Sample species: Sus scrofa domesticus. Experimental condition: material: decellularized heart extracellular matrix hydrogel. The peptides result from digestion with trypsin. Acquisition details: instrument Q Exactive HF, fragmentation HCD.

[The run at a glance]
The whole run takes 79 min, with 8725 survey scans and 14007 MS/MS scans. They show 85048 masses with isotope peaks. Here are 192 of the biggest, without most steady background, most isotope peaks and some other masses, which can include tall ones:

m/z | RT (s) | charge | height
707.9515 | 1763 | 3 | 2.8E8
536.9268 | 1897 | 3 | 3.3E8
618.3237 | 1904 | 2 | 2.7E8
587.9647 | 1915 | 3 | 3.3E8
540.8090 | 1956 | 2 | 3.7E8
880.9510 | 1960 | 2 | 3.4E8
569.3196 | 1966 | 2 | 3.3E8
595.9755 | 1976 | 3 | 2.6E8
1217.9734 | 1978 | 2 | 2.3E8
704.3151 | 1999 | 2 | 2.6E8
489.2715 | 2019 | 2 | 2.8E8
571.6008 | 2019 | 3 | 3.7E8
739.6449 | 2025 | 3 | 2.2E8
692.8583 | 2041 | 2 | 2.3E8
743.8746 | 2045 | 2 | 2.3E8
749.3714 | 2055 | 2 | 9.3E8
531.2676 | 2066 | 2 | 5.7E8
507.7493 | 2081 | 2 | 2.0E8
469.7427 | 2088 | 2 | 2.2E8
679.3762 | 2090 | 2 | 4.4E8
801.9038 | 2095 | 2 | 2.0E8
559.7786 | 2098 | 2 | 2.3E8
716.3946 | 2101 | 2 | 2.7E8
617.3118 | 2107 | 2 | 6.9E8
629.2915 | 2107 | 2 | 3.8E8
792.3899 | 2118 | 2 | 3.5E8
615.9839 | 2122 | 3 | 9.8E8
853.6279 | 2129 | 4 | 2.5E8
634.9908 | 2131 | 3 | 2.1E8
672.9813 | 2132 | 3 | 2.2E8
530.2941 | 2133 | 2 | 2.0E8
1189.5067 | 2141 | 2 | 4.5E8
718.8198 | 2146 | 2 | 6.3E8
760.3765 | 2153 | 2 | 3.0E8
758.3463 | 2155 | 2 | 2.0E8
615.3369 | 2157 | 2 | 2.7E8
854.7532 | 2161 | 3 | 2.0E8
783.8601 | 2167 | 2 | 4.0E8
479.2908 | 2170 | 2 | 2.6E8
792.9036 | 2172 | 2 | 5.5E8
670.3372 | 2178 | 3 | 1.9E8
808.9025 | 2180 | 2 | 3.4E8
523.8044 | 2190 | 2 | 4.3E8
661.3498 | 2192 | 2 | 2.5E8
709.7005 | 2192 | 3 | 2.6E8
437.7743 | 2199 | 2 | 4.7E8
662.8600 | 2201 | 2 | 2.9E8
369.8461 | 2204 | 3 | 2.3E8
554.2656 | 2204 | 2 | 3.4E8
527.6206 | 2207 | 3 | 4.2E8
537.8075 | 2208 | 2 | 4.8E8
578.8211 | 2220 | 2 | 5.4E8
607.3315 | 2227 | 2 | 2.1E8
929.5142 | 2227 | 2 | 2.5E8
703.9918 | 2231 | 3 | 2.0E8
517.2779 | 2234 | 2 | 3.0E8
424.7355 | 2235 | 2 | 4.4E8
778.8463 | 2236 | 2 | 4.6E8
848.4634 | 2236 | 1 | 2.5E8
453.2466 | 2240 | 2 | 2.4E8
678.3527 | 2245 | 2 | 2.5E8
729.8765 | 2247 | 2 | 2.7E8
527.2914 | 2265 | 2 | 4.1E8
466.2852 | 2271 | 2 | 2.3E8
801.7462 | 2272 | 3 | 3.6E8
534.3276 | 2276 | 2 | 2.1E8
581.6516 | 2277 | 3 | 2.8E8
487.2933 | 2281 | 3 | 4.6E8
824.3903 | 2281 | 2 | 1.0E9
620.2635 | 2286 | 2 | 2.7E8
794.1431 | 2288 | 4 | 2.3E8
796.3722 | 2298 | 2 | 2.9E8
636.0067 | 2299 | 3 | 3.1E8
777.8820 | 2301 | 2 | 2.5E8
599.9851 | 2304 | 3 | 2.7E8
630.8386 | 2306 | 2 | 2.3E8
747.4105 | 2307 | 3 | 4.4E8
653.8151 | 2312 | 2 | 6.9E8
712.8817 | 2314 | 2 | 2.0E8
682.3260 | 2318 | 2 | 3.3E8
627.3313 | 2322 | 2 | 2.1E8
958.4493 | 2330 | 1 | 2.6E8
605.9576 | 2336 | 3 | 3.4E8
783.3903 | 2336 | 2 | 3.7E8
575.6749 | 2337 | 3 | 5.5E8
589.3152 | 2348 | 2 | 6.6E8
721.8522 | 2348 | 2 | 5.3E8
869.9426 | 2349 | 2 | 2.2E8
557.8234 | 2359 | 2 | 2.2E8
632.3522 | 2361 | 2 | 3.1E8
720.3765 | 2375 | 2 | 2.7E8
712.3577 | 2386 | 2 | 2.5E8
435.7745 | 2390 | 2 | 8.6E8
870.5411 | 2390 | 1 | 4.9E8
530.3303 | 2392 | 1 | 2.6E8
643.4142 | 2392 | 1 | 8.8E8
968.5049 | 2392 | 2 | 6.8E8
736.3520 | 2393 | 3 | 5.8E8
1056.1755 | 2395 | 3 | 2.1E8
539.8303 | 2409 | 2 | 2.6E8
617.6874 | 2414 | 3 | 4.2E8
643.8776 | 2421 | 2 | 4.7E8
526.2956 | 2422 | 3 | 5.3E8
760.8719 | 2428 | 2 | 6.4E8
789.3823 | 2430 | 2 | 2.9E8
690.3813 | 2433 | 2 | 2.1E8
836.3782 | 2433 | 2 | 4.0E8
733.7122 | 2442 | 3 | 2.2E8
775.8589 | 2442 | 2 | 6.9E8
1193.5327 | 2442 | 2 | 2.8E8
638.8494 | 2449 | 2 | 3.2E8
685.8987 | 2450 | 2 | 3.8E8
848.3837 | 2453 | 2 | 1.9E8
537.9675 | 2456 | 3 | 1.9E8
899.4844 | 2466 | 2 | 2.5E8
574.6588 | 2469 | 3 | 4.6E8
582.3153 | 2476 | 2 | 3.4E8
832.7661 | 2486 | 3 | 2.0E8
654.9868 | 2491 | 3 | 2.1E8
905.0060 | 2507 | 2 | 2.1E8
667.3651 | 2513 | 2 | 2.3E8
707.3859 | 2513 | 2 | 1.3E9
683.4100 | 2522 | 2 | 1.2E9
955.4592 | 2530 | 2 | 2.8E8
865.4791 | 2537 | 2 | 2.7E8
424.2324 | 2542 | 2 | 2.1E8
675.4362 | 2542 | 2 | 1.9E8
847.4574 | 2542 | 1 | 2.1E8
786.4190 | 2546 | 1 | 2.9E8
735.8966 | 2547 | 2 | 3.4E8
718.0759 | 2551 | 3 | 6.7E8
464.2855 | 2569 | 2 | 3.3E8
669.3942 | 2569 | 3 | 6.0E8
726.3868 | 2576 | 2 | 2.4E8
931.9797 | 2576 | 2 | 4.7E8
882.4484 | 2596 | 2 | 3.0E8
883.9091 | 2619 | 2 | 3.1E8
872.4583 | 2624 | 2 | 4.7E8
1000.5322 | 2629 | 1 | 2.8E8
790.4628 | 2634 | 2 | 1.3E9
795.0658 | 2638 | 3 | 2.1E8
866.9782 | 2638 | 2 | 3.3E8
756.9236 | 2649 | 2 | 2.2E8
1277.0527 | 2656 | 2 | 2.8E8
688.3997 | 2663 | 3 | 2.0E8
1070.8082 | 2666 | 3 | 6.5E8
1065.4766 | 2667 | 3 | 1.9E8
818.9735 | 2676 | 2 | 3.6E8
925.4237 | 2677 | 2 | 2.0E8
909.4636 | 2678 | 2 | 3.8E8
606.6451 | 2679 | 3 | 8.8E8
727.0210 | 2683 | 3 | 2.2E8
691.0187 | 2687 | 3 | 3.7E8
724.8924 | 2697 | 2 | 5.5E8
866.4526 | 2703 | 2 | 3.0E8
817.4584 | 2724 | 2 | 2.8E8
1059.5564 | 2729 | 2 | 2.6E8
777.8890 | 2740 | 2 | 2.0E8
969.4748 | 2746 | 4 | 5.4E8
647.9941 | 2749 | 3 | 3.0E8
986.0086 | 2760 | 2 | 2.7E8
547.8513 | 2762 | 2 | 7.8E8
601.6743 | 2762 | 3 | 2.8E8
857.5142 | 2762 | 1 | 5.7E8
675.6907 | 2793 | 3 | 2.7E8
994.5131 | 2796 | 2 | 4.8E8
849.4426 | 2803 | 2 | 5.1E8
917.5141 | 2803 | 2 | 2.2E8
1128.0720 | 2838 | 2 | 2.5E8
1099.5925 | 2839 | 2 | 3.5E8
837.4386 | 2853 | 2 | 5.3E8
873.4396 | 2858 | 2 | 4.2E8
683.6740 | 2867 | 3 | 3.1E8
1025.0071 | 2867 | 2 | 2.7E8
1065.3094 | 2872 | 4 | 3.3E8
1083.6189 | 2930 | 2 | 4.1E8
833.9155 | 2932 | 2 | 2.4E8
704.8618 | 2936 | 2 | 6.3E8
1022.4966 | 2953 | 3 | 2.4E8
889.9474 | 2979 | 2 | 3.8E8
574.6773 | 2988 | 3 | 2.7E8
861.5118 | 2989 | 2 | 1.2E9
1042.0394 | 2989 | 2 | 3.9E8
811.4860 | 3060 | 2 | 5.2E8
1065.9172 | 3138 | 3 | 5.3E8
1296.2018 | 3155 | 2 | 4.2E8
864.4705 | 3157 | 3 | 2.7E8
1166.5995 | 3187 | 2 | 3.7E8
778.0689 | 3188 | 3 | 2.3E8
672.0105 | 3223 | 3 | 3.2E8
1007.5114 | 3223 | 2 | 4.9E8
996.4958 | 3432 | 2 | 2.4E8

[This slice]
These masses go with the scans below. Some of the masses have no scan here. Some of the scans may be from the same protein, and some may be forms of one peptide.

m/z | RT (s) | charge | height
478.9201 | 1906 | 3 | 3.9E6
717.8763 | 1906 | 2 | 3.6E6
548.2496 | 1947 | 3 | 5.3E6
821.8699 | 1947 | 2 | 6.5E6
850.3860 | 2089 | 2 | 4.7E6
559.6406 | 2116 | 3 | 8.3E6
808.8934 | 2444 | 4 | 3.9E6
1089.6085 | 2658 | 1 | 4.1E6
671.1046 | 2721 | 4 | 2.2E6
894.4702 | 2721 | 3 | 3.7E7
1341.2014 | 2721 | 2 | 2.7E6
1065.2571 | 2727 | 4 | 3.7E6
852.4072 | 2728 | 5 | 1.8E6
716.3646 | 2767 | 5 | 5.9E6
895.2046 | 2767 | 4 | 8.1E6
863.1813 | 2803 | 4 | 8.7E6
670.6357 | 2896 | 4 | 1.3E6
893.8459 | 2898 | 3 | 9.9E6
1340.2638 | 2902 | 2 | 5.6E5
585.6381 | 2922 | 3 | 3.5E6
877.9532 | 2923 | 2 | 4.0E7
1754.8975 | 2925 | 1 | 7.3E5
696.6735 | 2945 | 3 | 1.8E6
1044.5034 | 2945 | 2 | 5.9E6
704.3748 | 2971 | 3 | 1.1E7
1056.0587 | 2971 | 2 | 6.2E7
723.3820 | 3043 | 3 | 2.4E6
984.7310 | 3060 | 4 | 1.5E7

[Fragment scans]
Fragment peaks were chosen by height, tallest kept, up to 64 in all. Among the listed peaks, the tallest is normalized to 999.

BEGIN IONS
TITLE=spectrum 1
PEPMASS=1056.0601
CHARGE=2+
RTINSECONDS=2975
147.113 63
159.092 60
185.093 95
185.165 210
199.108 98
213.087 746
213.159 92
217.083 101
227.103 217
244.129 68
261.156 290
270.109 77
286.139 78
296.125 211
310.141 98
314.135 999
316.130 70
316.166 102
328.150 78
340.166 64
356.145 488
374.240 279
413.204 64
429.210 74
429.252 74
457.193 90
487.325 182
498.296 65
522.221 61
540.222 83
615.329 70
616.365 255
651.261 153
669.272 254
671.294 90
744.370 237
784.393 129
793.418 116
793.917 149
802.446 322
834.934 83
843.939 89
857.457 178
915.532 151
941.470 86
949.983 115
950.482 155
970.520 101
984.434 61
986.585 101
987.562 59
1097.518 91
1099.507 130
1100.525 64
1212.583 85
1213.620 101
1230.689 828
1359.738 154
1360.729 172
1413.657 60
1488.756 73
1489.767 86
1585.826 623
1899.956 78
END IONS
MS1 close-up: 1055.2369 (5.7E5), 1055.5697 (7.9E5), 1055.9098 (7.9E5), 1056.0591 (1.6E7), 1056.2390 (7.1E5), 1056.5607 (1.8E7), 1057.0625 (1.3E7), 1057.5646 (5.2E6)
First choice: VLPDTPEEPFALWEILNK
Reliability: secure
From: Collagen alpha-1(XIV) chain (A0A480LFD9)
Annotated peaks:
m/z 314.135: internal PDT
m/z 1230.689: y10
m/z 1585.826: y13
m/z 356.145: internal PEE
m/z 802.446: y6
m/z 261.156: y2
m/z 374.240: y3
m/z 616.365: y5
m/z 669.272: internal PDTPEE
m/z 744.370: internal PFALWE
m/z 296.125: internal PDT-H2O
m/z 185.165: a2
m/z 487.325: y4
m/z 1360.729: y11 M+1
m/z 950.482: y16++ M+1
m/z 1359.738: y11
m/z 915.532: y7
m/z 793.917: y13++ M+1
m/z 793.418: y13++
m/z 949.983: y16++
m/z 316.166: internal PFA
m/z 310.141: internal TPE-H2O
m/z 213.159: b2
m/z 457.193: internal TPEE
m/z 843.939: y14++
m/z 941.470: y16-NH3++
m/z 834.934: y14-H2O++
m/z 328.150: internal TPE
m/z 429.252: internal PFAL
m/z 429.210: internal LWE
m/z 615.329: internal PFALW
m/z 244.129: y2-NH3
m/z 147.113: y1
m/z 159.092: immonium W

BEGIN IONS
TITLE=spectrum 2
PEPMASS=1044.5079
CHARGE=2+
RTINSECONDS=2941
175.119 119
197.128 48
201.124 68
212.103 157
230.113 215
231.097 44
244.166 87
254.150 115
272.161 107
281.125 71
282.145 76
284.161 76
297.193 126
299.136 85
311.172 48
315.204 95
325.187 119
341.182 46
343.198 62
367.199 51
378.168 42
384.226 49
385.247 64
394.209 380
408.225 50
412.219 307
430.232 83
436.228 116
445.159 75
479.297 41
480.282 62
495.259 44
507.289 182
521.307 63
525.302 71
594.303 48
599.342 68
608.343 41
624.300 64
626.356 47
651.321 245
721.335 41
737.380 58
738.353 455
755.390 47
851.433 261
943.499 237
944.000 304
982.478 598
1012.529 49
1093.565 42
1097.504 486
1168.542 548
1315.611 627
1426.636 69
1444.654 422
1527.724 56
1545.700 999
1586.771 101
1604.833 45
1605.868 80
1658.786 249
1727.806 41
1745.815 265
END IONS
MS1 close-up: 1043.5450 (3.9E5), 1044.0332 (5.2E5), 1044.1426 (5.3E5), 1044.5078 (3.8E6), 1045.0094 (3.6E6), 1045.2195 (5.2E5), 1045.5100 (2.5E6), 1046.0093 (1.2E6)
First choice: AGTLSITEFADMLSGSAGGFR
Reliability: secure
From: Plectin (A0A480MMV1)
Annotated peaks:
m/z 1545.700: y15
m/z 1315.611: y13
m/z 982.478: y10
m/z 1168.542: y12
m/z 1097.504: y11
m/z 738.353: y8
m/z 1444.654: y14
m/z 412.219: b5-H2O
m/z 1745.815: y17
m/z 851.433: y9
m/z 1658.786: y16
m/z 651.321: y7
m/z 230.113: b3
m/z 212.103: b3-H2O
m/z 325.187: b4-H2O
m/z 175.119: y1
m/z 436.228: y4
m/z 254.150: internal GTL-H2O
m/z 272.161: internal GTL
m/z 315.204: a4
m/z 430.232: b5
m/z 525.302: b6-H2O
m/z 1426.636: y14-H2O
m/z 201.124: internal LS
m/z 343.198: b4
m/z 594.303: y6
m/z 755.390: b8-H2O
m/z 626.356: b7-H2O
m/z 231.097: internal TE
m/z 378.168: internal TEF
m/z 1727.806: y17-H2O

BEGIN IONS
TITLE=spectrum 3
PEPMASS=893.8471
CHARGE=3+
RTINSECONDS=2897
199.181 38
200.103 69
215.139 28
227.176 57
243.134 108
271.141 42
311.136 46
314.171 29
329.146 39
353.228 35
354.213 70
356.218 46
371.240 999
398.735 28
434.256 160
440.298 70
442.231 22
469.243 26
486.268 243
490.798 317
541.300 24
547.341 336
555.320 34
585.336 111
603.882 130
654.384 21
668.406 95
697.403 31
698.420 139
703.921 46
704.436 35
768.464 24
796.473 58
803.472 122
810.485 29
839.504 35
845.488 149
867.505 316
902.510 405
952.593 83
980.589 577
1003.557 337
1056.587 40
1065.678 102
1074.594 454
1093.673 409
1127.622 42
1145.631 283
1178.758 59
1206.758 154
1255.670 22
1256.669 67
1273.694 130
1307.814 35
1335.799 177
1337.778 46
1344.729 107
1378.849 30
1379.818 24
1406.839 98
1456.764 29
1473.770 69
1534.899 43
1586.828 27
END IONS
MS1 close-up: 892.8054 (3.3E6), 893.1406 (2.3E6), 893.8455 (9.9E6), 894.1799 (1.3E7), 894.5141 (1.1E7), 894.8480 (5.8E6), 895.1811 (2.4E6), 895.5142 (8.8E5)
First choice: GLLRPSTAALLLEAQAATGFLVDPVR
Reliability: secure
From: Plectin (A0A480MMV1)
Annotated peaks:
m/z 371.240: y3
m/z 980.589: b10
m/z 1074.594: y10
m/z 1093.673: b11
m/z 902.510: y8
m/z 1003.557: y9
m/z 547.341: b11++
m/z 490.798: b10++
m/z 867.505: b9
m/z 1145.631: y11
m/z 486.268: y4
m/z 1335.799: b13
m/z 434.256: b9++
m/z 1206.758: b12
m/z 845.488: y7
m/z 698.420: y6
m/z 1273.694: y12
m/z 603.882: b12++
m/z 803.472: b16++
m/z 585.336: y5
m/z 243.134: internal LE
m/z 1344.729: y13
m/z 1065.678: a11
m/z 1406.839: b14
m/z 668.406: b13++
m/z 952.593: a10
m/z 440.298: b4
m/z 354.213: y3-NH3
m/z 1473.770: y14
m/z 200.103: internal AQ
m/z 1256.669: y12-NH3
m/z 1178.758: a12
m/z 796.473: b8
m/z 227.176: internal LL
m/z 356.218: internal LLE
m/z 311.136: internal EAQ-H2O
m/z 703.921: b14++
m/z 1534.899: b15
m/z 271.141: internal AQA
m/z 1127.622: y11-H2O
m/z 1056.587: y10-H2O
m/z 329.146: internal EAQ
m/z 199.181: internal LL-CO
m/z 353.228: y3-H2O
m/z 1378.849: a14
m/z 314.171: internal LEA
m/z 215.139: internal LE-CO
m/z 398.735: b8++
m/z 469.243: y4-NH3
m/z 541.300: internal PSTAAL
m/z 1255.670: y12-H2O
m/z 442.231: internal LEAQ

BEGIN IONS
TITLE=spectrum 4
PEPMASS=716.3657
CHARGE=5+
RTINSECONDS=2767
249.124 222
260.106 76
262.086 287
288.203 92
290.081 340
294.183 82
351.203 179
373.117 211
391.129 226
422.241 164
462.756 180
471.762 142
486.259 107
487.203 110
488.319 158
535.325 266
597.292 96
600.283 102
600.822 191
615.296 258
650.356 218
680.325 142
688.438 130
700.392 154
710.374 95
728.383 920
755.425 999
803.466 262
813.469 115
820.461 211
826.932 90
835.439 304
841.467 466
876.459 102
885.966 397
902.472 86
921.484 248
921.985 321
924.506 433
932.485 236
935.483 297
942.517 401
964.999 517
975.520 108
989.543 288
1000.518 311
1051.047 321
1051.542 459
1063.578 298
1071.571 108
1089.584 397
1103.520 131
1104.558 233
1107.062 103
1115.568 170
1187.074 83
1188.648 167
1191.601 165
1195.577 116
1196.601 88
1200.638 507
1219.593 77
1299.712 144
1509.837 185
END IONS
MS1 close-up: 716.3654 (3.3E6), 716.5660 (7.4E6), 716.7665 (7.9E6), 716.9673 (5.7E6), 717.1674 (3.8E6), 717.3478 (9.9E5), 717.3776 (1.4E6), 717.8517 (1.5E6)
First choice: KIEDELITFVC[Carbamidomethyl]ETASATC[Carbamidomethyl]PLVHKDGIDLAGFK
Reliability: secure
From: Collagen alpha-1(XIV) chain (A0A480LFD9)
Annotated peaks:
m/z 755.425: y14++
m/z 728.383: b6
m/z 964.999: y18++
m/z 1200.638: y11
m/z 841.467: b7
m/z 1051.542: y20++ M+1
m/z 924.506: b8-H2O
m/z 942.517: b8
m/z 1089.584: b9
m/z 885.966: y16++
m/z 290.081: internal C[Carbamidomethyl]E
m/z 1051.047: y20++
m/z 921.985: y17++ M+1
m/z 1000.518: y19++
m/z 835.439: y15++
m/z 1063.578: y10
m/z 935.483: y9
m/z 262.086: internal TC[Carbamidomethyl]
m/z 535.325: y5
m/z 615.296: b5
m/z 921.484: y17++
m/z 391.129: internal C[Carbamidomethyl]ET
m/z 249.124: internal TF
m/z 650.356: y6
m/z 373.117: internal C[Carbamidomethyl]ET-H2O
m/z 820.461: y8
m/z 600.822: y11++
m/z 1509.837: y14
m/z 462.756: b8-H2O++
m/z 351.203: y3
m/z 1115.568: y21++
m/z 1188.648: b10
m/z 422.241: y4
m/z 700.392: a6
m/z 1299.712: y12
m/z 471.762: b8++
m/z 1195.577: y22++
m/z 813.469: a7
m/z 487.203: internal IEDE
m/z 1071.571: b9-H2O
m/z 486.259: b4
m/z 597.292: b5-H2O
m/z 710.374: b6-H2O
m/z 826.932: y15-NH3++
m/z 1187.074: y22-NH3++
m/z 294.183: y2
m/z 260.106: internal VC[Carbamidomethyl]

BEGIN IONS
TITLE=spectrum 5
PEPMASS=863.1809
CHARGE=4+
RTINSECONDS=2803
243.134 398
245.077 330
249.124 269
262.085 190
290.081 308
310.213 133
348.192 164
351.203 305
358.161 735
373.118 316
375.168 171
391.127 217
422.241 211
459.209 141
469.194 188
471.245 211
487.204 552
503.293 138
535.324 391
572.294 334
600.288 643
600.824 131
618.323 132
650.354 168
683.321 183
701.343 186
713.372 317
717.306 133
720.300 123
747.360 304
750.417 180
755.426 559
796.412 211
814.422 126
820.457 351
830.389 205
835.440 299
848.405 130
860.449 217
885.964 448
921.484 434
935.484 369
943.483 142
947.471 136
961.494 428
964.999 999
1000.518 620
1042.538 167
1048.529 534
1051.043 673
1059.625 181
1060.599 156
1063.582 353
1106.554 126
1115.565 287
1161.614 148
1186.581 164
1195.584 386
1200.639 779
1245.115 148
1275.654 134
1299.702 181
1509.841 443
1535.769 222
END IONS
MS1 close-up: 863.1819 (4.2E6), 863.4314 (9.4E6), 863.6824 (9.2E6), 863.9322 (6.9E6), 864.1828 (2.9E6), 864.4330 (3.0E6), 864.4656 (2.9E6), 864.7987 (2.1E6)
Against scan 4, this peptide measures about 128.10 Da lighter. Shared peaks include that scan's y15++, y16++, y17++, y18++, y19++, y20++, y21++ and y22++. Moved by the same mass: scan 4's b4 to 358.161 (b3 here), b5 to 487.204 (b4 here), b6 to 600.288 (b5 here), b7 to 713.372 (b6 here), b8 to 814.422 (b7 here).
First choice: IEDELITFVC[Carbamidomethyl]ETASATC[Carbamidomethyl]PLVHKDGIDLAGFK
Reliability: secure
From: Collagen alpha-1(XIV) chain (A0A480LFD9)
Annotated peaks:
m/z 964.999: y18++
m/z 1200.639: y11
m/z 358.161: b3
m/z 1051.043: y20++
m/z 600.288: b5
m/z 1000.518: y19++
m/z 755.426: y14++
m/z 487.204: b4
m/z 885.964: y16++
m/z 1509.841: y14
m/z 921.484: y17++
m/z 961.494: b8
m/z 243.134: b2
m/z 535.324: y5
m/z 1195.584: y22++
m/z 935.484: y9
m/z 1063.582: y10
m/z 820.457: y8
m/z 572.294: a5
m/z 245.077: internal ED
m/z 713.372: b6
m/z 373.118: internal C[Carbamidomethyl]ET-H2O
m/z 290.081: internal C[Carbamidomethyl]E
m/z 351.203: y3
m/z 835.440: y15++
m/z 1115.565: y21++
m/z 249.124: internal TF
m/z 391.127: internal C[Carbamidomethyl]ET
m/z 471.245: internal DELI
m/z 796.412: b7-H2O
m/z 422.241: y4
m/z 262.085: internal TC[Carbamidomethyl]
m/z 469.194: b4-H2O
m/z 1299.702: y12
m/z 650.354: y6
m/z 1042.538: b9-H2O
m/z 348.192: internal TFV
m/z 1186.581: y22-H2O++
m/z 1245.115: y23++
m/z 943.483: b8-H2O
m/z 459.209: a4
m/z 310.213: internal PLV
m/z 600.824: y11++
m/z 814.422: b7
m/z 1106.554: y21-H2O++
Looks chimeric with: QLTTLGIQLSPYNLSTLEDLNTR, charge 3, m/z 864.13; its peaks: y4 503.293, y5 618.323, y6 747.360, y7 860.449, y9 1048.529, y10 1161.614, y11 1275.654, y13 1535.769

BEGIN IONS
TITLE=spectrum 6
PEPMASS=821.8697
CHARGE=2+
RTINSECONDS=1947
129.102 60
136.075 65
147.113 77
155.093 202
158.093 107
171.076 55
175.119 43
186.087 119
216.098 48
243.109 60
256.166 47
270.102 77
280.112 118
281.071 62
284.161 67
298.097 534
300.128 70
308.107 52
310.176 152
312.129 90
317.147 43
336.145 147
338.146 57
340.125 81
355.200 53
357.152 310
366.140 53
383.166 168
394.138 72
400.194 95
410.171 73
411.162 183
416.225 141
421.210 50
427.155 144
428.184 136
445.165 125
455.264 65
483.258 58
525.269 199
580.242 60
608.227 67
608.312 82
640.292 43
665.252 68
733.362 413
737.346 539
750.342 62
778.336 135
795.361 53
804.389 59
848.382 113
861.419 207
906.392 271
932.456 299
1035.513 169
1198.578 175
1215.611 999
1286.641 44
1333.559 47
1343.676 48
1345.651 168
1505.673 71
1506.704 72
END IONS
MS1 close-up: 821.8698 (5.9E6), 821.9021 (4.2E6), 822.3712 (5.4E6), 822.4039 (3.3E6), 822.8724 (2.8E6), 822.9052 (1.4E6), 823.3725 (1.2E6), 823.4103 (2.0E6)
First choice: HC[Carbamidomethyl]FYGLQPDSQYK
Reliability: secure
From: Collagen alpha-1(XIV) chain (A0A480LFD9)
Annotated peaks:
m/z 737.346: y6
m/z 298.097: b2
m/z 906.392: b7
m/z 525.269: y4
m/z 1198.578: y10
m/z 1035.513: y9
m/z 1345.651: y11
m/z 310.176: y2
m/z 427.155: b3-H2O
m/z 778.336: b6
m/z 445.165: b3
m/z 848.382: y7-NH3
m/z 270.102: a2
m/z 147.113: y1
m/z 1505.673: y12
m/z 665.252: b5
m/z 608.227: b4
m/z 136.075: immonium Y
m/z 750.342: a6
m/z 129.102: y1-H2O
m/z 421.210: y3-NH3
m/z 1333.559: b11
m/z 640.292: y5

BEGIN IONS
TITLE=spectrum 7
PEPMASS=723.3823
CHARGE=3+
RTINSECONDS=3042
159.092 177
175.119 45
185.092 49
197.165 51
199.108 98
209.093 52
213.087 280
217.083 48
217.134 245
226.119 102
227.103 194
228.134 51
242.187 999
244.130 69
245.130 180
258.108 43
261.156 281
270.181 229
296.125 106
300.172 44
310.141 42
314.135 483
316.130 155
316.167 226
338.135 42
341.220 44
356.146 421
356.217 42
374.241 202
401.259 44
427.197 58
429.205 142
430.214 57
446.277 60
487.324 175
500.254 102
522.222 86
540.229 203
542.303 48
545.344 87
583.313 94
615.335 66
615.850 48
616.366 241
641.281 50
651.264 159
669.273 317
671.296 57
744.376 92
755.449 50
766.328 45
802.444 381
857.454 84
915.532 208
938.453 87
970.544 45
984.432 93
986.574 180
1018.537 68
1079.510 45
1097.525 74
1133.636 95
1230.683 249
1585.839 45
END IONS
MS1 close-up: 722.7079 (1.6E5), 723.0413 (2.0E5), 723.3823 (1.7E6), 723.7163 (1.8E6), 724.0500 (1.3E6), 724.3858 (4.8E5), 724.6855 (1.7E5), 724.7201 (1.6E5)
Against scan 1, this peptide measures about 57.02 Da heavier. Shared peaks include that scan's y2, y3, y4, y5, y6, y7, y10 and y13. Moved by the same mass: that scan's b2 to 270.181.
First choice: [Carbamidomethyl]-VLPDTPEEPFALWEILNK
Reliability: favoured
From: Collagen alpha-1(XIV) chain (A0A480LFD9), if the peptide is right
Annotated peaks:
m/z 242.187: a2
m/z 314.135: internal PDT
m/z 356.146: internal PEE
m/z 802.444: y6
m/z 669.273: internal PDTPEE
m/z 261.156: y2
m/z 213.087: internal PD
m/z 1230.683: y10
m/z 217.134: internal PF-CO
m/z 616.366: y5
m/z 270.181: b2
m/z 316.167: internal PFA
m/z 915.532: y7
m/z 540.229: internal PDTPE
m/z 374.241: y3
m/z 227.103: internal PE
m/z 245.130: internal PF
m/z 986.574: y8
m/z 159.092: immonium W
m/z 487.324: y4
m/z 316.130: internal WE
m/z 296.125: internal PDT-H2O
m/z 500.254: internal ALWE
m/z 199.108: internal TP
m/z 1133.636: y9
m/z 583.313: b5
m/z 744.376: internal PFALWE
m/z 938.453: b8
m/z 244.130: y2-NH3
m/z 209.093: internal PE-H2O
m/z 228.134: internal LN
m/z 185.092: internal PD-CO
m/z 217.083: internal DT
m/z 615.850: y10++
m/z 1585.839: y13
m/z 341.220: internal ILN
m/z 300.172: y5-NH3++
m/z 338.135: internal PEE-H2O
m/z 356.217: internal EIL

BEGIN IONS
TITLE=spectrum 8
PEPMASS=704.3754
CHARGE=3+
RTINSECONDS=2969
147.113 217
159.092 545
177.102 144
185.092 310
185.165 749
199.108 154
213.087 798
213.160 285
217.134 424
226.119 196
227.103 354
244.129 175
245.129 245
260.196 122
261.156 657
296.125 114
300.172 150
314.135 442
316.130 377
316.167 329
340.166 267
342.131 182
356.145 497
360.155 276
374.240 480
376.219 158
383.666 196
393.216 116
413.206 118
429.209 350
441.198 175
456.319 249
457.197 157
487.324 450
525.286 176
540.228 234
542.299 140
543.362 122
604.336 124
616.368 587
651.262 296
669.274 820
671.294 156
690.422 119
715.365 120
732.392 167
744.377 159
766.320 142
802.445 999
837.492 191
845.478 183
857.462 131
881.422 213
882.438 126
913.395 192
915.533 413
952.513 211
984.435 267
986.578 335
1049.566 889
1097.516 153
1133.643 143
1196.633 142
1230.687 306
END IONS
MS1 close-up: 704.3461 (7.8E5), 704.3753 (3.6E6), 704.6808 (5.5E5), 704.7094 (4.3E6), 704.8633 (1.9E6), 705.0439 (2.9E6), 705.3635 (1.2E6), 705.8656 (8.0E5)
The same neutral mass as scan 1, at another charge and at about the same time. The peaks in common include that scan's y1, y2, y3, y4, y5, y6, y7 and y10.
First choice: VLPDTPEEPFALWEILNK
Reliability: secure
From: Collagen alpha-1(XIV) chain (A0A480LFD9)
Annotated peaks:
m/z 802.445: y6
m/z 669.274: internal PDTPEE
m/z 185.165: a2
m/z 261.156: y2
m/z 616.368: y5
m/z 159.092: immonium W
m/z 356.145: internal PEE
m/z 374.240: y3
m/z 487.324: y4
m/z 314.135: internal PDT
m/z 915.533: y7
m/z 986.578: y8
m/z 316.167: internal PFA
m/z 1230.687: y10
m/z 213.160: b2
m/z 540.228: internal PDTPE
m/z 147.113: y1
m/z 881.422: b8
m/z 244.129: y2-NH3
m/z 744.377: internal PFALWE
m/z 457.197: internal TPEE
m/z 300.172: y5-NH3++
m/z 1133.643: y9
m/z 542.299: internal LWEI
m/z 393.216: y6-NH3++
m/z 296.125: internal PDT-H2O
Looks chimeric with: DPFPDFFSPVLK, charge 2, m/z 704.86; its peaks: b2 213.087, y2 260.196, b3 360.155, y4 456.319, y6 690.422, y7 837.492, y8 952.513, y9 1049.566, y10 1196.633

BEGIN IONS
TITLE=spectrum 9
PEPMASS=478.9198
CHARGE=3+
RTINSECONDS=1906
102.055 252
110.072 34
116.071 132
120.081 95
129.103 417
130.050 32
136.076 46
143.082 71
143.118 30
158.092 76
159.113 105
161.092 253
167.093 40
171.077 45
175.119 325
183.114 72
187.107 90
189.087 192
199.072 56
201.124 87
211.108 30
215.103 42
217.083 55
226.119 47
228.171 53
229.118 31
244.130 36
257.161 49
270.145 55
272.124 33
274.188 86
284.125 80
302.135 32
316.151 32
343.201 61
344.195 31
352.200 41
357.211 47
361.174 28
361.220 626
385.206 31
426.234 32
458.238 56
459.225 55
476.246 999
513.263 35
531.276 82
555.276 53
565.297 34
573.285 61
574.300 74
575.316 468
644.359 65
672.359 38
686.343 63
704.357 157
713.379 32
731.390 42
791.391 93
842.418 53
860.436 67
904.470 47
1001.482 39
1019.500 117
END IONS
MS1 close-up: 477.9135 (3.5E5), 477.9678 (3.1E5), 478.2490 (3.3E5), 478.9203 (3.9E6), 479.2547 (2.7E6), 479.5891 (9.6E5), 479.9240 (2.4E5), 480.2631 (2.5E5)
First choice: TSVKDLSEVDSVR
Reliability: secure
From: Plectin (A0A480MMV1)
Annotated peaks:
m/z 476.246: y4
m/z 361.220: y3
m/z 575.316: y5
m/z 175.119: y1
m/z 161.092: a2
m/z 102.055: immonium E
m/z 189.087: b2
m/z 704.357: y6
m/z 1019.500: y9
m/z 159.113: internal SV-CO
m/z 791.391: y7
m/z 187.107: internal SV
m/z 201.124: internal LS
m/z 274.188: y2
m/z 531.276: b5
m/z 284.125: internal VDS-H2O
m/z 158.092: y1-NH3
m/z 574.300: y10++
m/z 183.114: internal LS-H2O
m/z 860.436: b8
m/z 644.359: b6
m/z 686.343: y6-H2O
m/z 458.238: y4-H2O
m/z 199.072: internal SE-H2O
m/z 217.083: internal SE
m/z 270.145: b3-H2O
m/z 228.171: internal VK
m/z 842.418: b8-H2O
m/z 257.161: y2-NH3
m/z 357.211: internal KDL
m/z 904.470: y8
m/z 171.077: b2-H2O
m/z 731.390: b7
m/z 215.103: internal VD
m/z 1001.482: y9-H2O
m/z 244.130: internal KD
m/z 513.263: b5-H2O
m/z 565.297: y10-H2O++
m/z 713.379: b7-H2O
m/z 316.151: internal DLS
m/z 302.135: internal VDS
m/z 229.118: internal DL
m/z 344.195: y3-NH3

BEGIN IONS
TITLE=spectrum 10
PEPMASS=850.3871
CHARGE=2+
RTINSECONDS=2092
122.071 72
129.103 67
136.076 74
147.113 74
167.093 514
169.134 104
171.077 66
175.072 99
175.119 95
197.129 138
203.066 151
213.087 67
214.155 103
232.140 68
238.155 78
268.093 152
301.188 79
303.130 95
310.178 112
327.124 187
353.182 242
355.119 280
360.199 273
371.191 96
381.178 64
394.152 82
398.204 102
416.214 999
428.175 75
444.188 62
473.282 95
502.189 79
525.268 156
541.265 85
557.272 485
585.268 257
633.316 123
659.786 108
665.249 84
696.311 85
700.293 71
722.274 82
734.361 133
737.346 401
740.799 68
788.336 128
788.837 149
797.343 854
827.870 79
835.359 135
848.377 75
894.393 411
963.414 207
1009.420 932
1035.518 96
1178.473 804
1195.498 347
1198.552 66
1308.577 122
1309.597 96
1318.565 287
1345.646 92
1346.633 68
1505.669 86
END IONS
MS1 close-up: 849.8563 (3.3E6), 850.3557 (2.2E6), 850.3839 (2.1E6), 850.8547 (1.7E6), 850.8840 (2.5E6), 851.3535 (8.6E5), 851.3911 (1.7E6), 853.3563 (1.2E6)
Compared with scan 6, this peptide measures about 57.03 Da heavier. Recurring here: that scan's y1, y2, y4, y6, y9, y11 and y12. Shifted by that mass: that scan's b3 to 502.189, b4 to 665.249, b5 to 722.274, b6 to 835.359, b7 to 963.414.
First choice: H[Carbamidomethyl]C[Carbamidomethyl]FYGLQPDSQYK
Reliability: uncertain
Lower-ranked matches: [Carbamidomethyl]-HC[Carbamidomethyl]FYGLQPDSQYK (outside chance)
From: Collagen alpha-1(XIV) chain (A0A480LFD9)
Annotated peaks under the best match:
m/z 167.093: a1
m/z 737.346: y6
m/z 355.119: b2
m/z 963.414: b7
m/z 327.124: a2
m/z 525.268: y4
m/z 835.359: b6
m/z 310.178: y2
m/z 1035.518: y9
m/z 1345.646: y11
m/z 1505.669: y12
m/z 665.249: b4
m/z 722.274: b5
m/z 502.189: b3
m/z 848.377: y7-NH3
m/z 136.076: immonium Y
m/z 147.113: y1
m/z 129.103: y1-H2O

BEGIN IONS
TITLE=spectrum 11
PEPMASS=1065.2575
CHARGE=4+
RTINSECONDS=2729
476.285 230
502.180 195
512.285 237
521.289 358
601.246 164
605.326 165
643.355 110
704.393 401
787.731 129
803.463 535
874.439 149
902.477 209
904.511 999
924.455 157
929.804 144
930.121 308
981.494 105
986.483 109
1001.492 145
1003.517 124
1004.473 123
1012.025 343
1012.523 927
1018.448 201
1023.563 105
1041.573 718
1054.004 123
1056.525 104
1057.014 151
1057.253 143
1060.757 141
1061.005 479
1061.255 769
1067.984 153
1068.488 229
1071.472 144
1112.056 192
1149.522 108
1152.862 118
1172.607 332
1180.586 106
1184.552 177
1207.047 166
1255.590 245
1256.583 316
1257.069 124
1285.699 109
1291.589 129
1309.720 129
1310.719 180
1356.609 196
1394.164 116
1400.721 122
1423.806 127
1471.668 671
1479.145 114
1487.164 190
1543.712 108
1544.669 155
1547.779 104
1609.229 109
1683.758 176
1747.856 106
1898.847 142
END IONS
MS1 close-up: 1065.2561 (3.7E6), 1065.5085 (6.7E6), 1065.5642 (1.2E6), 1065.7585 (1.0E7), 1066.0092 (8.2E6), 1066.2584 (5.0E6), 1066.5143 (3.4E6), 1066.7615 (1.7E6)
First choice: NADENELREIASEPDNTHVYNVAEFDLMHTVVESLTR
Reliability: secure
From: Collagen alpha-1(XIV) chain (A0A480LFD9)
Annotated peaks:
m/z 904.511: y8
m/z 1061.255: parent-NH3++++ M+1
m/z 1041.573: y9
m/z 1471.668: b13
m/z 803.463: y7
m/z 1061.005: parent-NH3++++
m/z 704.393: y6
m/z 521.289: y9++
m/z 1172.607: y10
m/z 1256.583: b11 M+1
m/z 1255.590: b11
m/z 512.285: y9-H2O++
m/z 476.285: y4
m/z 1068.488: b19++ M+1
m/z 1018.448: b18++
m/z 1112.056: y19++
m/z 1487.164: b26++
m/z 1184.552: b10
m/z 1683.758: b15
m/z 605.326: y5
m/z 1067.984: b19++
m/z 874.439: y15++
m/z 1071.472: b9
m/z 929.804: y24+++
m/z 1898.847: b17
m/z 1060.757: parent-H2O++++
m/z 1291.589: b23++
m/z 1054.004: y18-NH3++
m/z 1400.721: y12
m/z 1394.164: y24++
m/z 643.355: y11++
m/z 1285.699: y11
m/z 1609.229: b28++
m/z 1543.712: b27++
m/z 1149.522: b20++
m/z 1180.586: y20++
m/z 1747.856: y15
m/z 1023.563: y9-H2O
m/z 1547.779: y13

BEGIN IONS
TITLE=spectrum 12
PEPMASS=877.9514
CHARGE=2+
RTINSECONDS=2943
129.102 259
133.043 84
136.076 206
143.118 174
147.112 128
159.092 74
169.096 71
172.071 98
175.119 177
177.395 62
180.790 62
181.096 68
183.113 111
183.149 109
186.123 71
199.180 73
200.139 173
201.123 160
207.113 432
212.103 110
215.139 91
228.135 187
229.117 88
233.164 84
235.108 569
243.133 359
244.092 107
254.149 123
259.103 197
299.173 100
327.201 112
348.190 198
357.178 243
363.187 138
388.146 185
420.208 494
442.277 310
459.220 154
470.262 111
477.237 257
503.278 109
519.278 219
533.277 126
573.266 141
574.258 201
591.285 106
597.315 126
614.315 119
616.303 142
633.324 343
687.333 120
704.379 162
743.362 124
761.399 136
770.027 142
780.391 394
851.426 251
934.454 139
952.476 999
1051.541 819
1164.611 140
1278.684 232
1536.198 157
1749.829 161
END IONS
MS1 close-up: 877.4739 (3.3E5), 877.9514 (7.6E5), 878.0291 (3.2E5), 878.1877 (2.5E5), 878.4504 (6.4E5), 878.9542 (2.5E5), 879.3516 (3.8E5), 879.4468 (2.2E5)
First choice: SFLENLVTAFNVGSEK
Reliability: secure
From: Collagen alpha-1(XIV) chain (A0A480LFD9)
Annotated peaks:
m/z 952.476: y9
m/z 1051.541: y10
m/z 235.108: b2
m/z 420.208: y4
m/z 207.113: a2
m/z 780.391: y7
m/z 243.133: internal LE
m/z 633.324: y6
m/z 129.102: y1-H2O
m/z 477.237: b4
m/z 851.426: y8
m/z 357.178: internal LEN
m/z 1278.684: y12
m/z 519.278: y5
m/z 574.258: b5-NH3
m/z 348.190: b3
m/z 228.135: internal NL
m/z 200.139: internal NL-CO
m/z 201.123: internal VT
m/z 459.220: b4-H2O
m/z 616.303: y6-NH3
m/z 573.266: b5-H2O
m/z 1164.611: y11
m/z 934.454: y9-H2O
m/z 363.187: y3
m/z 147.112: y1
m/z 687.333: b6-NH3
m/z 327.201: internal NLV
m/z 183.113: internal VT-H2O
m/z 470.262: internal LENL
m/z 244.092: internal EN
m/z 591.285: b5
m/z 215.139: internal LE-CO

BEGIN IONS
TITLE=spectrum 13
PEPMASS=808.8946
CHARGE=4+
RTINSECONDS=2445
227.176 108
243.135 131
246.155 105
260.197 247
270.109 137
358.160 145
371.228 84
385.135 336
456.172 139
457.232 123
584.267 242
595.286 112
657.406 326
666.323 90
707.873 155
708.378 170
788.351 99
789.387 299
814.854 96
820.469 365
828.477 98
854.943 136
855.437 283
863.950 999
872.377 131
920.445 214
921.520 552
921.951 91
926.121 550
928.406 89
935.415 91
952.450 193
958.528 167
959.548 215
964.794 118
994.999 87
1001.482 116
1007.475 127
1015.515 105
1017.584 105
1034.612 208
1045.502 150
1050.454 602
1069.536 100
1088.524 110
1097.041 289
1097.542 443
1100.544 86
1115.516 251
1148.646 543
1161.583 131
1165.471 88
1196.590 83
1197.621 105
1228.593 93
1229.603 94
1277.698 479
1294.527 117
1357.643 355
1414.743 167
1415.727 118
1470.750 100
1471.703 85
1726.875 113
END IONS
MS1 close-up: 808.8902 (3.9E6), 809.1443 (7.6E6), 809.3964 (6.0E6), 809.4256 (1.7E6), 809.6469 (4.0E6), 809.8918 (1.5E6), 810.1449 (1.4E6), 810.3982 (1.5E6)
First choice: VLEDPGDDAKGFFDPNTHENLTYGQLLAR
Reliability: secure
From: Plectin (A0A480MMV1)
Annotated peaks:
m/z 863.950: y15++
m/z 921.520: y8
m/z 926.121: y25+++
m/z 1148.646: y10
m/z 1277.698: y11
m/z 1097.542: y19++ M+1
m/z 820.469: y7
m/z 385.135: internal DPGD
m/z 657.406: y6
m/z 1097.041: y19++
m/z 855.437: y15-NH3++
m/z 584.267: internal PGDDAK
m/z 1034.612: y9
m/z 708.378: y12++ M+1
m/z 1414.743: y12
m/z 707.873: y12++
m/z 358.160: internal LED
m/z 456.172: internal PGDDA
m/z 270.109: internal DPG
m/z 854.943: y15-H2O++
m/z 243.135: internal LE
m/z 1007.475: y27+++
m/z 457.232: b4
m/z 1726.875: y15
m/z 1088.524: y19-NH3++
m/z 227.176: internal LL
m/z 1017.584: y9-NH3
m/z 246.155: y2
m/z 994.999: y17++
m/z 1196.590: y21++

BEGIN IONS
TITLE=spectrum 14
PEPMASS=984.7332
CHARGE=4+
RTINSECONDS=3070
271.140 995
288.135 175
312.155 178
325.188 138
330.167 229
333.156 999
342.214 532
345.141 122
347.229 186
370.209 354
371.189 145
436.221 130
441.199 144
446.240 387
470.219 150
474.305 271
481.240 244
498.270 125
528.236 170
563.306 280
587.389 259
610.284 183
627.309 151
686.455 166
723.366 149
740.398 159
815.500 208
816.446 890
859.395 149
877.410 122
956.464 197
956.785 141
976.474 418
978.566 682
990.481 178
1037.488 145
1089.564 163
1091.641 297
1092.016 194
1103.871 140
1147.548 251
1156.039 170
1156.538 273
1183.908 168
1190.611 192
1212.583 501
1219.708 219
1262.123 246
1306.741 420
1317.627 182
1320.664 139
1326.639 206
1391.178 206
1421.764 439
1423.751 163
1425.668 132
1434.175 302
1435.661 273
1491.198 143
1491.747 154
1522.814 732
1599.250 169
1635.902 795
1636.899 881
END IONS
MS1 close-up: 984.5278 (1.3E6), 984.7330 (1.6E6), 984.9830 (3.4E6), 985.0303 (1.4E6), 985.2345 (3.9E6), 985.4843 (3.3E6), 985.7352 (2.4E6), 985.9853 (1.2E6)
First choice: no peptide assigned

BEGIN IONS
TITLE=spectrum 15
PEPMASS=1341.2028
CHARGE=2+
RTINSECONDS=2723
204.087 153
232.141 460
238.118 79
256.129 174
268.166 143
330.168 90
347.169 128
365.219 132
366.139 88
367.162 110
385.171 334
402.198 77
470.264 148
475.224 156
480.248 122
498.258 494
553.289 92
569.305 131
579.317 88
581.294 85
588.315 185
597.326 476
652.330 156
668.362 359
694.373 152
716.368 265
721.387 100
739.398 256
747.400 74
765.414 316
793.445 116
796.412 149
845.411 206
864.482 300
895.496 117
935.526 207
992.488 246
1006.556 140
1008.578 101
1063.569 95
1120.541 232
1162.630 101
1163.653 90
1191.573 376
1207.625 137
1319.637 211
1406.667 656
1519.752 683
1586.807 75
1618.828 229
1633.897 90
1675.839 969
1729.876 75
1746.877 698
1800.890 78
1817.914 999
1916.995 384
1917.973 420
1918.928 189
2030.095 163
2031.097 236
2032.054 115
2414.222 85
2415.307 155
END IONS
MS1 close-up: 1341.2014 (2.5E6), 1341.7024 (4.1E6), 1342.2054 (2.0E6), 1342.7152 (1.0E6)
First choice: APVPASELVAAGVLSQAQFEQLQDGR
Reliability: secure
From: Plectin (A0A480MMV1)
Annotated peaks:
m/z 1817.914: y17
m/z 1675.839: y15
m/z 1746.877: y16
m/z 1519.752: y13
m/z 1406.667: y12
m/z 498.258: internal PASEL
m/z 597.326: internal PASELV
m/z 232.141: y2
m/z 1916.995: y18
m/z 1191.573: y10
m/z 385.171: internal PASE
m/z 765.414: b8
m/z 864.482: b9
m/z 716.368: y6
m/z 992.488: y8
m/z 1120.541: y9
m/z 1618.828: y14
m/z 1319.637: y11
m/z 935.526: b10
m/z 845.411: y7
m/z 588.315: y5
m/z 256.129: internal PAS
m/z 475.224: y4
m/z 652.330: b7
m/z 268.166: b3
m/z 1006.556: b11
m/z 1207.625: y23++
m/z 365.219: b4
m/z 347.169: y3
m/z 1063.569: b12
m/z 330.168: internal SEL
m/z 581.294: internal PVPASE
m/z 2414.222: y23
m/z 238.118: internal PAS-H2O
m/z 1800.890: y17-NH3
m/z 747.400: b8-H2O

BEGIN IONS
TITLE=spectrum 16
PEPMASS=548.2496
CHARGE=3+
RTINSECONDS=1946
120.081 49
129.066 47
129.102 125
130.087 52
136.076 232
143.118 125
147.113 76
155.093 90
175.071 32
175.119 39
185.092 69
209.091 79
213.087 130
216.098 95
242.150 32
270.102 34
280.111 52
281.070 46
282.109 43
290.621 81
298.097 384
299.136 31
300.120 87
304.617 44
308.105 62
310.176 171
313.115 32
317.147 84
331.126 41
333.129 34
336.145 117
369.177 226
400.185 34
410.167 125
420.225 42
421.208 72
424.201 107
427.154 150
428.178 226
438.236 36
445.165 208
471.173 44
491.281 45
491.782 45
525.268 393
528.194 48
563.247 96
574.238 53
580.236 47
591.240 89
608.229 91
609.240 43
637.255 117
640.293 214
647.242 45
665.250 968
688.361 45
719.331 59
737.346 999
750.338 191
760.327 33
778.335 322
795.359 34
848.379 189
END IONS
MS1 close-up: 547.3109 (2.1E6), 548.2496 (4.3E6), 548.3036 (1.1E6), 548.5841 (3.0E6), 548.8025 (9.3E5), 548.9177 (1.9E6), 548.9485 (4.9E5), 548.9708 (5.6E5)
Same neutral mass as scan 6, at another charge and at about the same time. The peaks in common include that scan's b4, b5, b6, y1, y2, y4, y5 and y6.
First choice: HC[Carbamidomethyl]FYGLQPDSQYK
Reliability: secure
From: Collagen alpha-1(XIV) chain (A0A480LFD9)
Annotated peaks:
m/z 737.346: y6
m/z 665.250: b5
m/z 525.268: y4
m/z 298.097: b2
m/z 778.335: b6
m/z 136.076: immonium Y
m/z 428.178: internal QPDS
m/z 369.177: y6++
m/z 640.293: y5
m/z 445.165: b3
m/z 750.338: a6
m/z 848.379: y7-NH3
m/z 310.176: y2
m/z 427.154: b3-H2O
m/z 213.087: internal PD
m/z 129.102: y1-H2O
m/z 637.255: a5
m/z 424.201: y7-H2O++
m/z 216.098: internal SQ
m/z 608.229: b4
m/z 591.240: internal PDSQY
m/z 300.120: internal PDS
m/z 147.113: y1
m/z 421.208: y3-NH3
m/z 185.092: internal PD-CO
m/z 308.105: internal C[Carbamidomethyl]F
m/z 719.331: y6-H2O
m/z 130.087: y1-NH3
m/z 280.111: internal C[Carbamidomethyl]F-CO
m/z 120.081: immonium F
m/z 528.194: internal C[Carbamidomethyl]FYG
m/z 580.236: a4
m/z 647.242: b5-H2O
m/z 471.173: internal C[Carbamidomethyl]FY
m/z 304.617: b4++
m/z 282.109: internal PDS-H2O
m/z 420.225: y3-H2O
m/z 331.126: internal DSQ
m/z 438.236: y3
m/z 270.102: a2
m/z 333.129: b5++
m/z 760.327: b6-H2O
m/z 242.150: internal LQ
m/z 313.115: internal DSQ-H2O

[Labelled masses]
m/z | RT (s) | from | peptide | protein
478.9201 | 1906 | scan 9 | TSVKDLSEVDSVR | Plectin (A0A480MMV1)
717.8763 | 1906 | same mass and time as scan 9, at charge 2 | TSVKDLSEVDSVR | Plectin (A0A480MMV1)
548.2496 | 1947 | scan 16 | HC[Carbamidomethyl]FYGLQPDSQYK | Collagen alpha-1(XIV) chain (A0A480LFD9)
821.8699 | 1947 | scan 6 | HC[Carbamidomethyl]FYGLQPDSQYK | Collagen alpha-1(XIV) chain (A0A480LFD9)
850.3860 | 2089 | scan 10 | H[Carbamidomethyl]C[Carbamidomethyl]FYGLQPDSQYK (site uncertain) | Collagen alpha-1(XIV) chain (A0A480LFD9)
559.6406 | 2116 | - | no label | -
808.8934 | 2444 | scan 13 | VLEDPGDDAKGFFDPNTHENLTYGQLLAR | Plectin (A0A480MMV1)
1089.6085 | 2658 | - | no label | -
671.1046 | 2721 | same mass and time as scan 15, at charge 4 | APVPASELVAAGVLSQAQFEQLQDGR | Plectin (A0A480MMV1)
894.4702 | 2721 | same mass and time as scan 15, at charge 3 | APVPASELVAAGVLSQAQFEQLQDGR | Plectin (A0A480MMV1)
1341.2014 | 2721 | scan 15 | APVPASELVAAGVLSQAQFEQLQDGR | Plectin (A0A480MMV1)
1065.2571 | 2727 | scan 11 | NADENELREIASEPDNTHVYNVAEFDLMHTVVESLTR | Collagen alpha-1(XIV) chain (A0A480LFD9)
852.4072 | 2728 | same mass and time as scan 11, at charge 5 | NADENELREIASEPDNTHVYNVAEFDLMHTVVESLTR | Collagen alpha-1(XIV) chain (A0A480LFD9)
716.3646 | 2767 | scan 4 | KIEDELITFVC[Carbamidomethyl]ETASATC[Carbamidomethyl]PLVHKDGIDLAGFK | Collagen alpha-1(XIV) chain (A0A480LFD9)
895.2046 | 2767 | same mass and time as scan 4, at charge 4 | KIEDELITFVC[Carbamidomethyl]ETASATC[Carbamidomethyl]PLVHKDGIDLAGFK | Collagen alpha-1(XIV) chain (A0A480LFD9)
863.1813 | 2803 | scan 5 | IEDELITFVC[Carbamidomethyl]ETASATC[Carbamidomethyl]PLVHKDGIDLAGFK | Collagen alpha-1(XIV) chain (A0A480LFD9)
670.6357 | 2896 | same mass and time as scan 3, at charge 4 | GLLRPSTAALLLEAQAATGFLVDPVR | Plectin (A0A480MMV1)
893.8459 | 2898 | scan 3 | GLLRPSTAALLLEAQAATGFLVDPVR | Plectin (A0A480MMV1)
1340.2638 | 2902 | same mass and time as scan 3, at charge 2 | GLLRPSTAALLLEAQAATGFLVDPVR | Plectin (A0A480MMV1)
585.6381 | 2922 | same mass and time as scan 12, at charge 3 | SFLENLVTAFNVGSEK | Collagen alpha-1(XIV) chain (A0A480LFD9)
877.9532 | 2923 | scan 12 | SFLENLVTAFNVGSEK | Collagen alpha-1(XIV) chain (A0A480LFD9)
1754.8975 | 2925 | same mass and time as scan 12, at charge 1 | SFLENLVTAFNVGSEK | Collagen alpha-1(XIV) chain (A0A480LFD9)
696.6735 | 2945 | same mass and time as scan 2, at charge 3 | AGTLSITEFADMLSGSAGGFR | Plectin (A0A480MMV1)
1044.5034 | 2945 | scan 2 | AGTLSITEFADMLSGSAGGFR | Plectin (A0A480MMV1)
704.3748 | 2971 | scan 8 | VLPDTPEEPFALWEILNK | Collagen alpha-1(XIV) chain (A0A480LFD9)
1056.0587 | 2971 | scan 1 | VLPDTPEEPFALWEILNK | Collagen alpha-1(XIV) chain (A0A480LFD9)
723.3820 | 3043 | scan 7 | [Carbamidomethyl]-VLPDTPEEPFALWEILNK (uncertain) | Collagen alpha-1(XIV) chain (A0A480LFD9), if the peptide is right
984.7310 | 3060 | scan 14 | no label | -

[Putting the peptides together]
- Scans 1, 4, 5, 6, 8, 10, 11, 12 and 16: 6 peptides of Collagen alpha-1(XIV) chain (A0A480LFD9). These scans cover residues 198-213, 315-351, 991-1003, 1219-1250 and 1313-1330 of its 1799 residues. Scan 7 may belong here too.
- Scans 2, 3, 9, 13 and 15: 5 peptides of Plectin (A0A480MMV1). These scans cover residues 3321-3359, 3389-3414, 3512-3540 and 4235-4255 of its 4558 residues.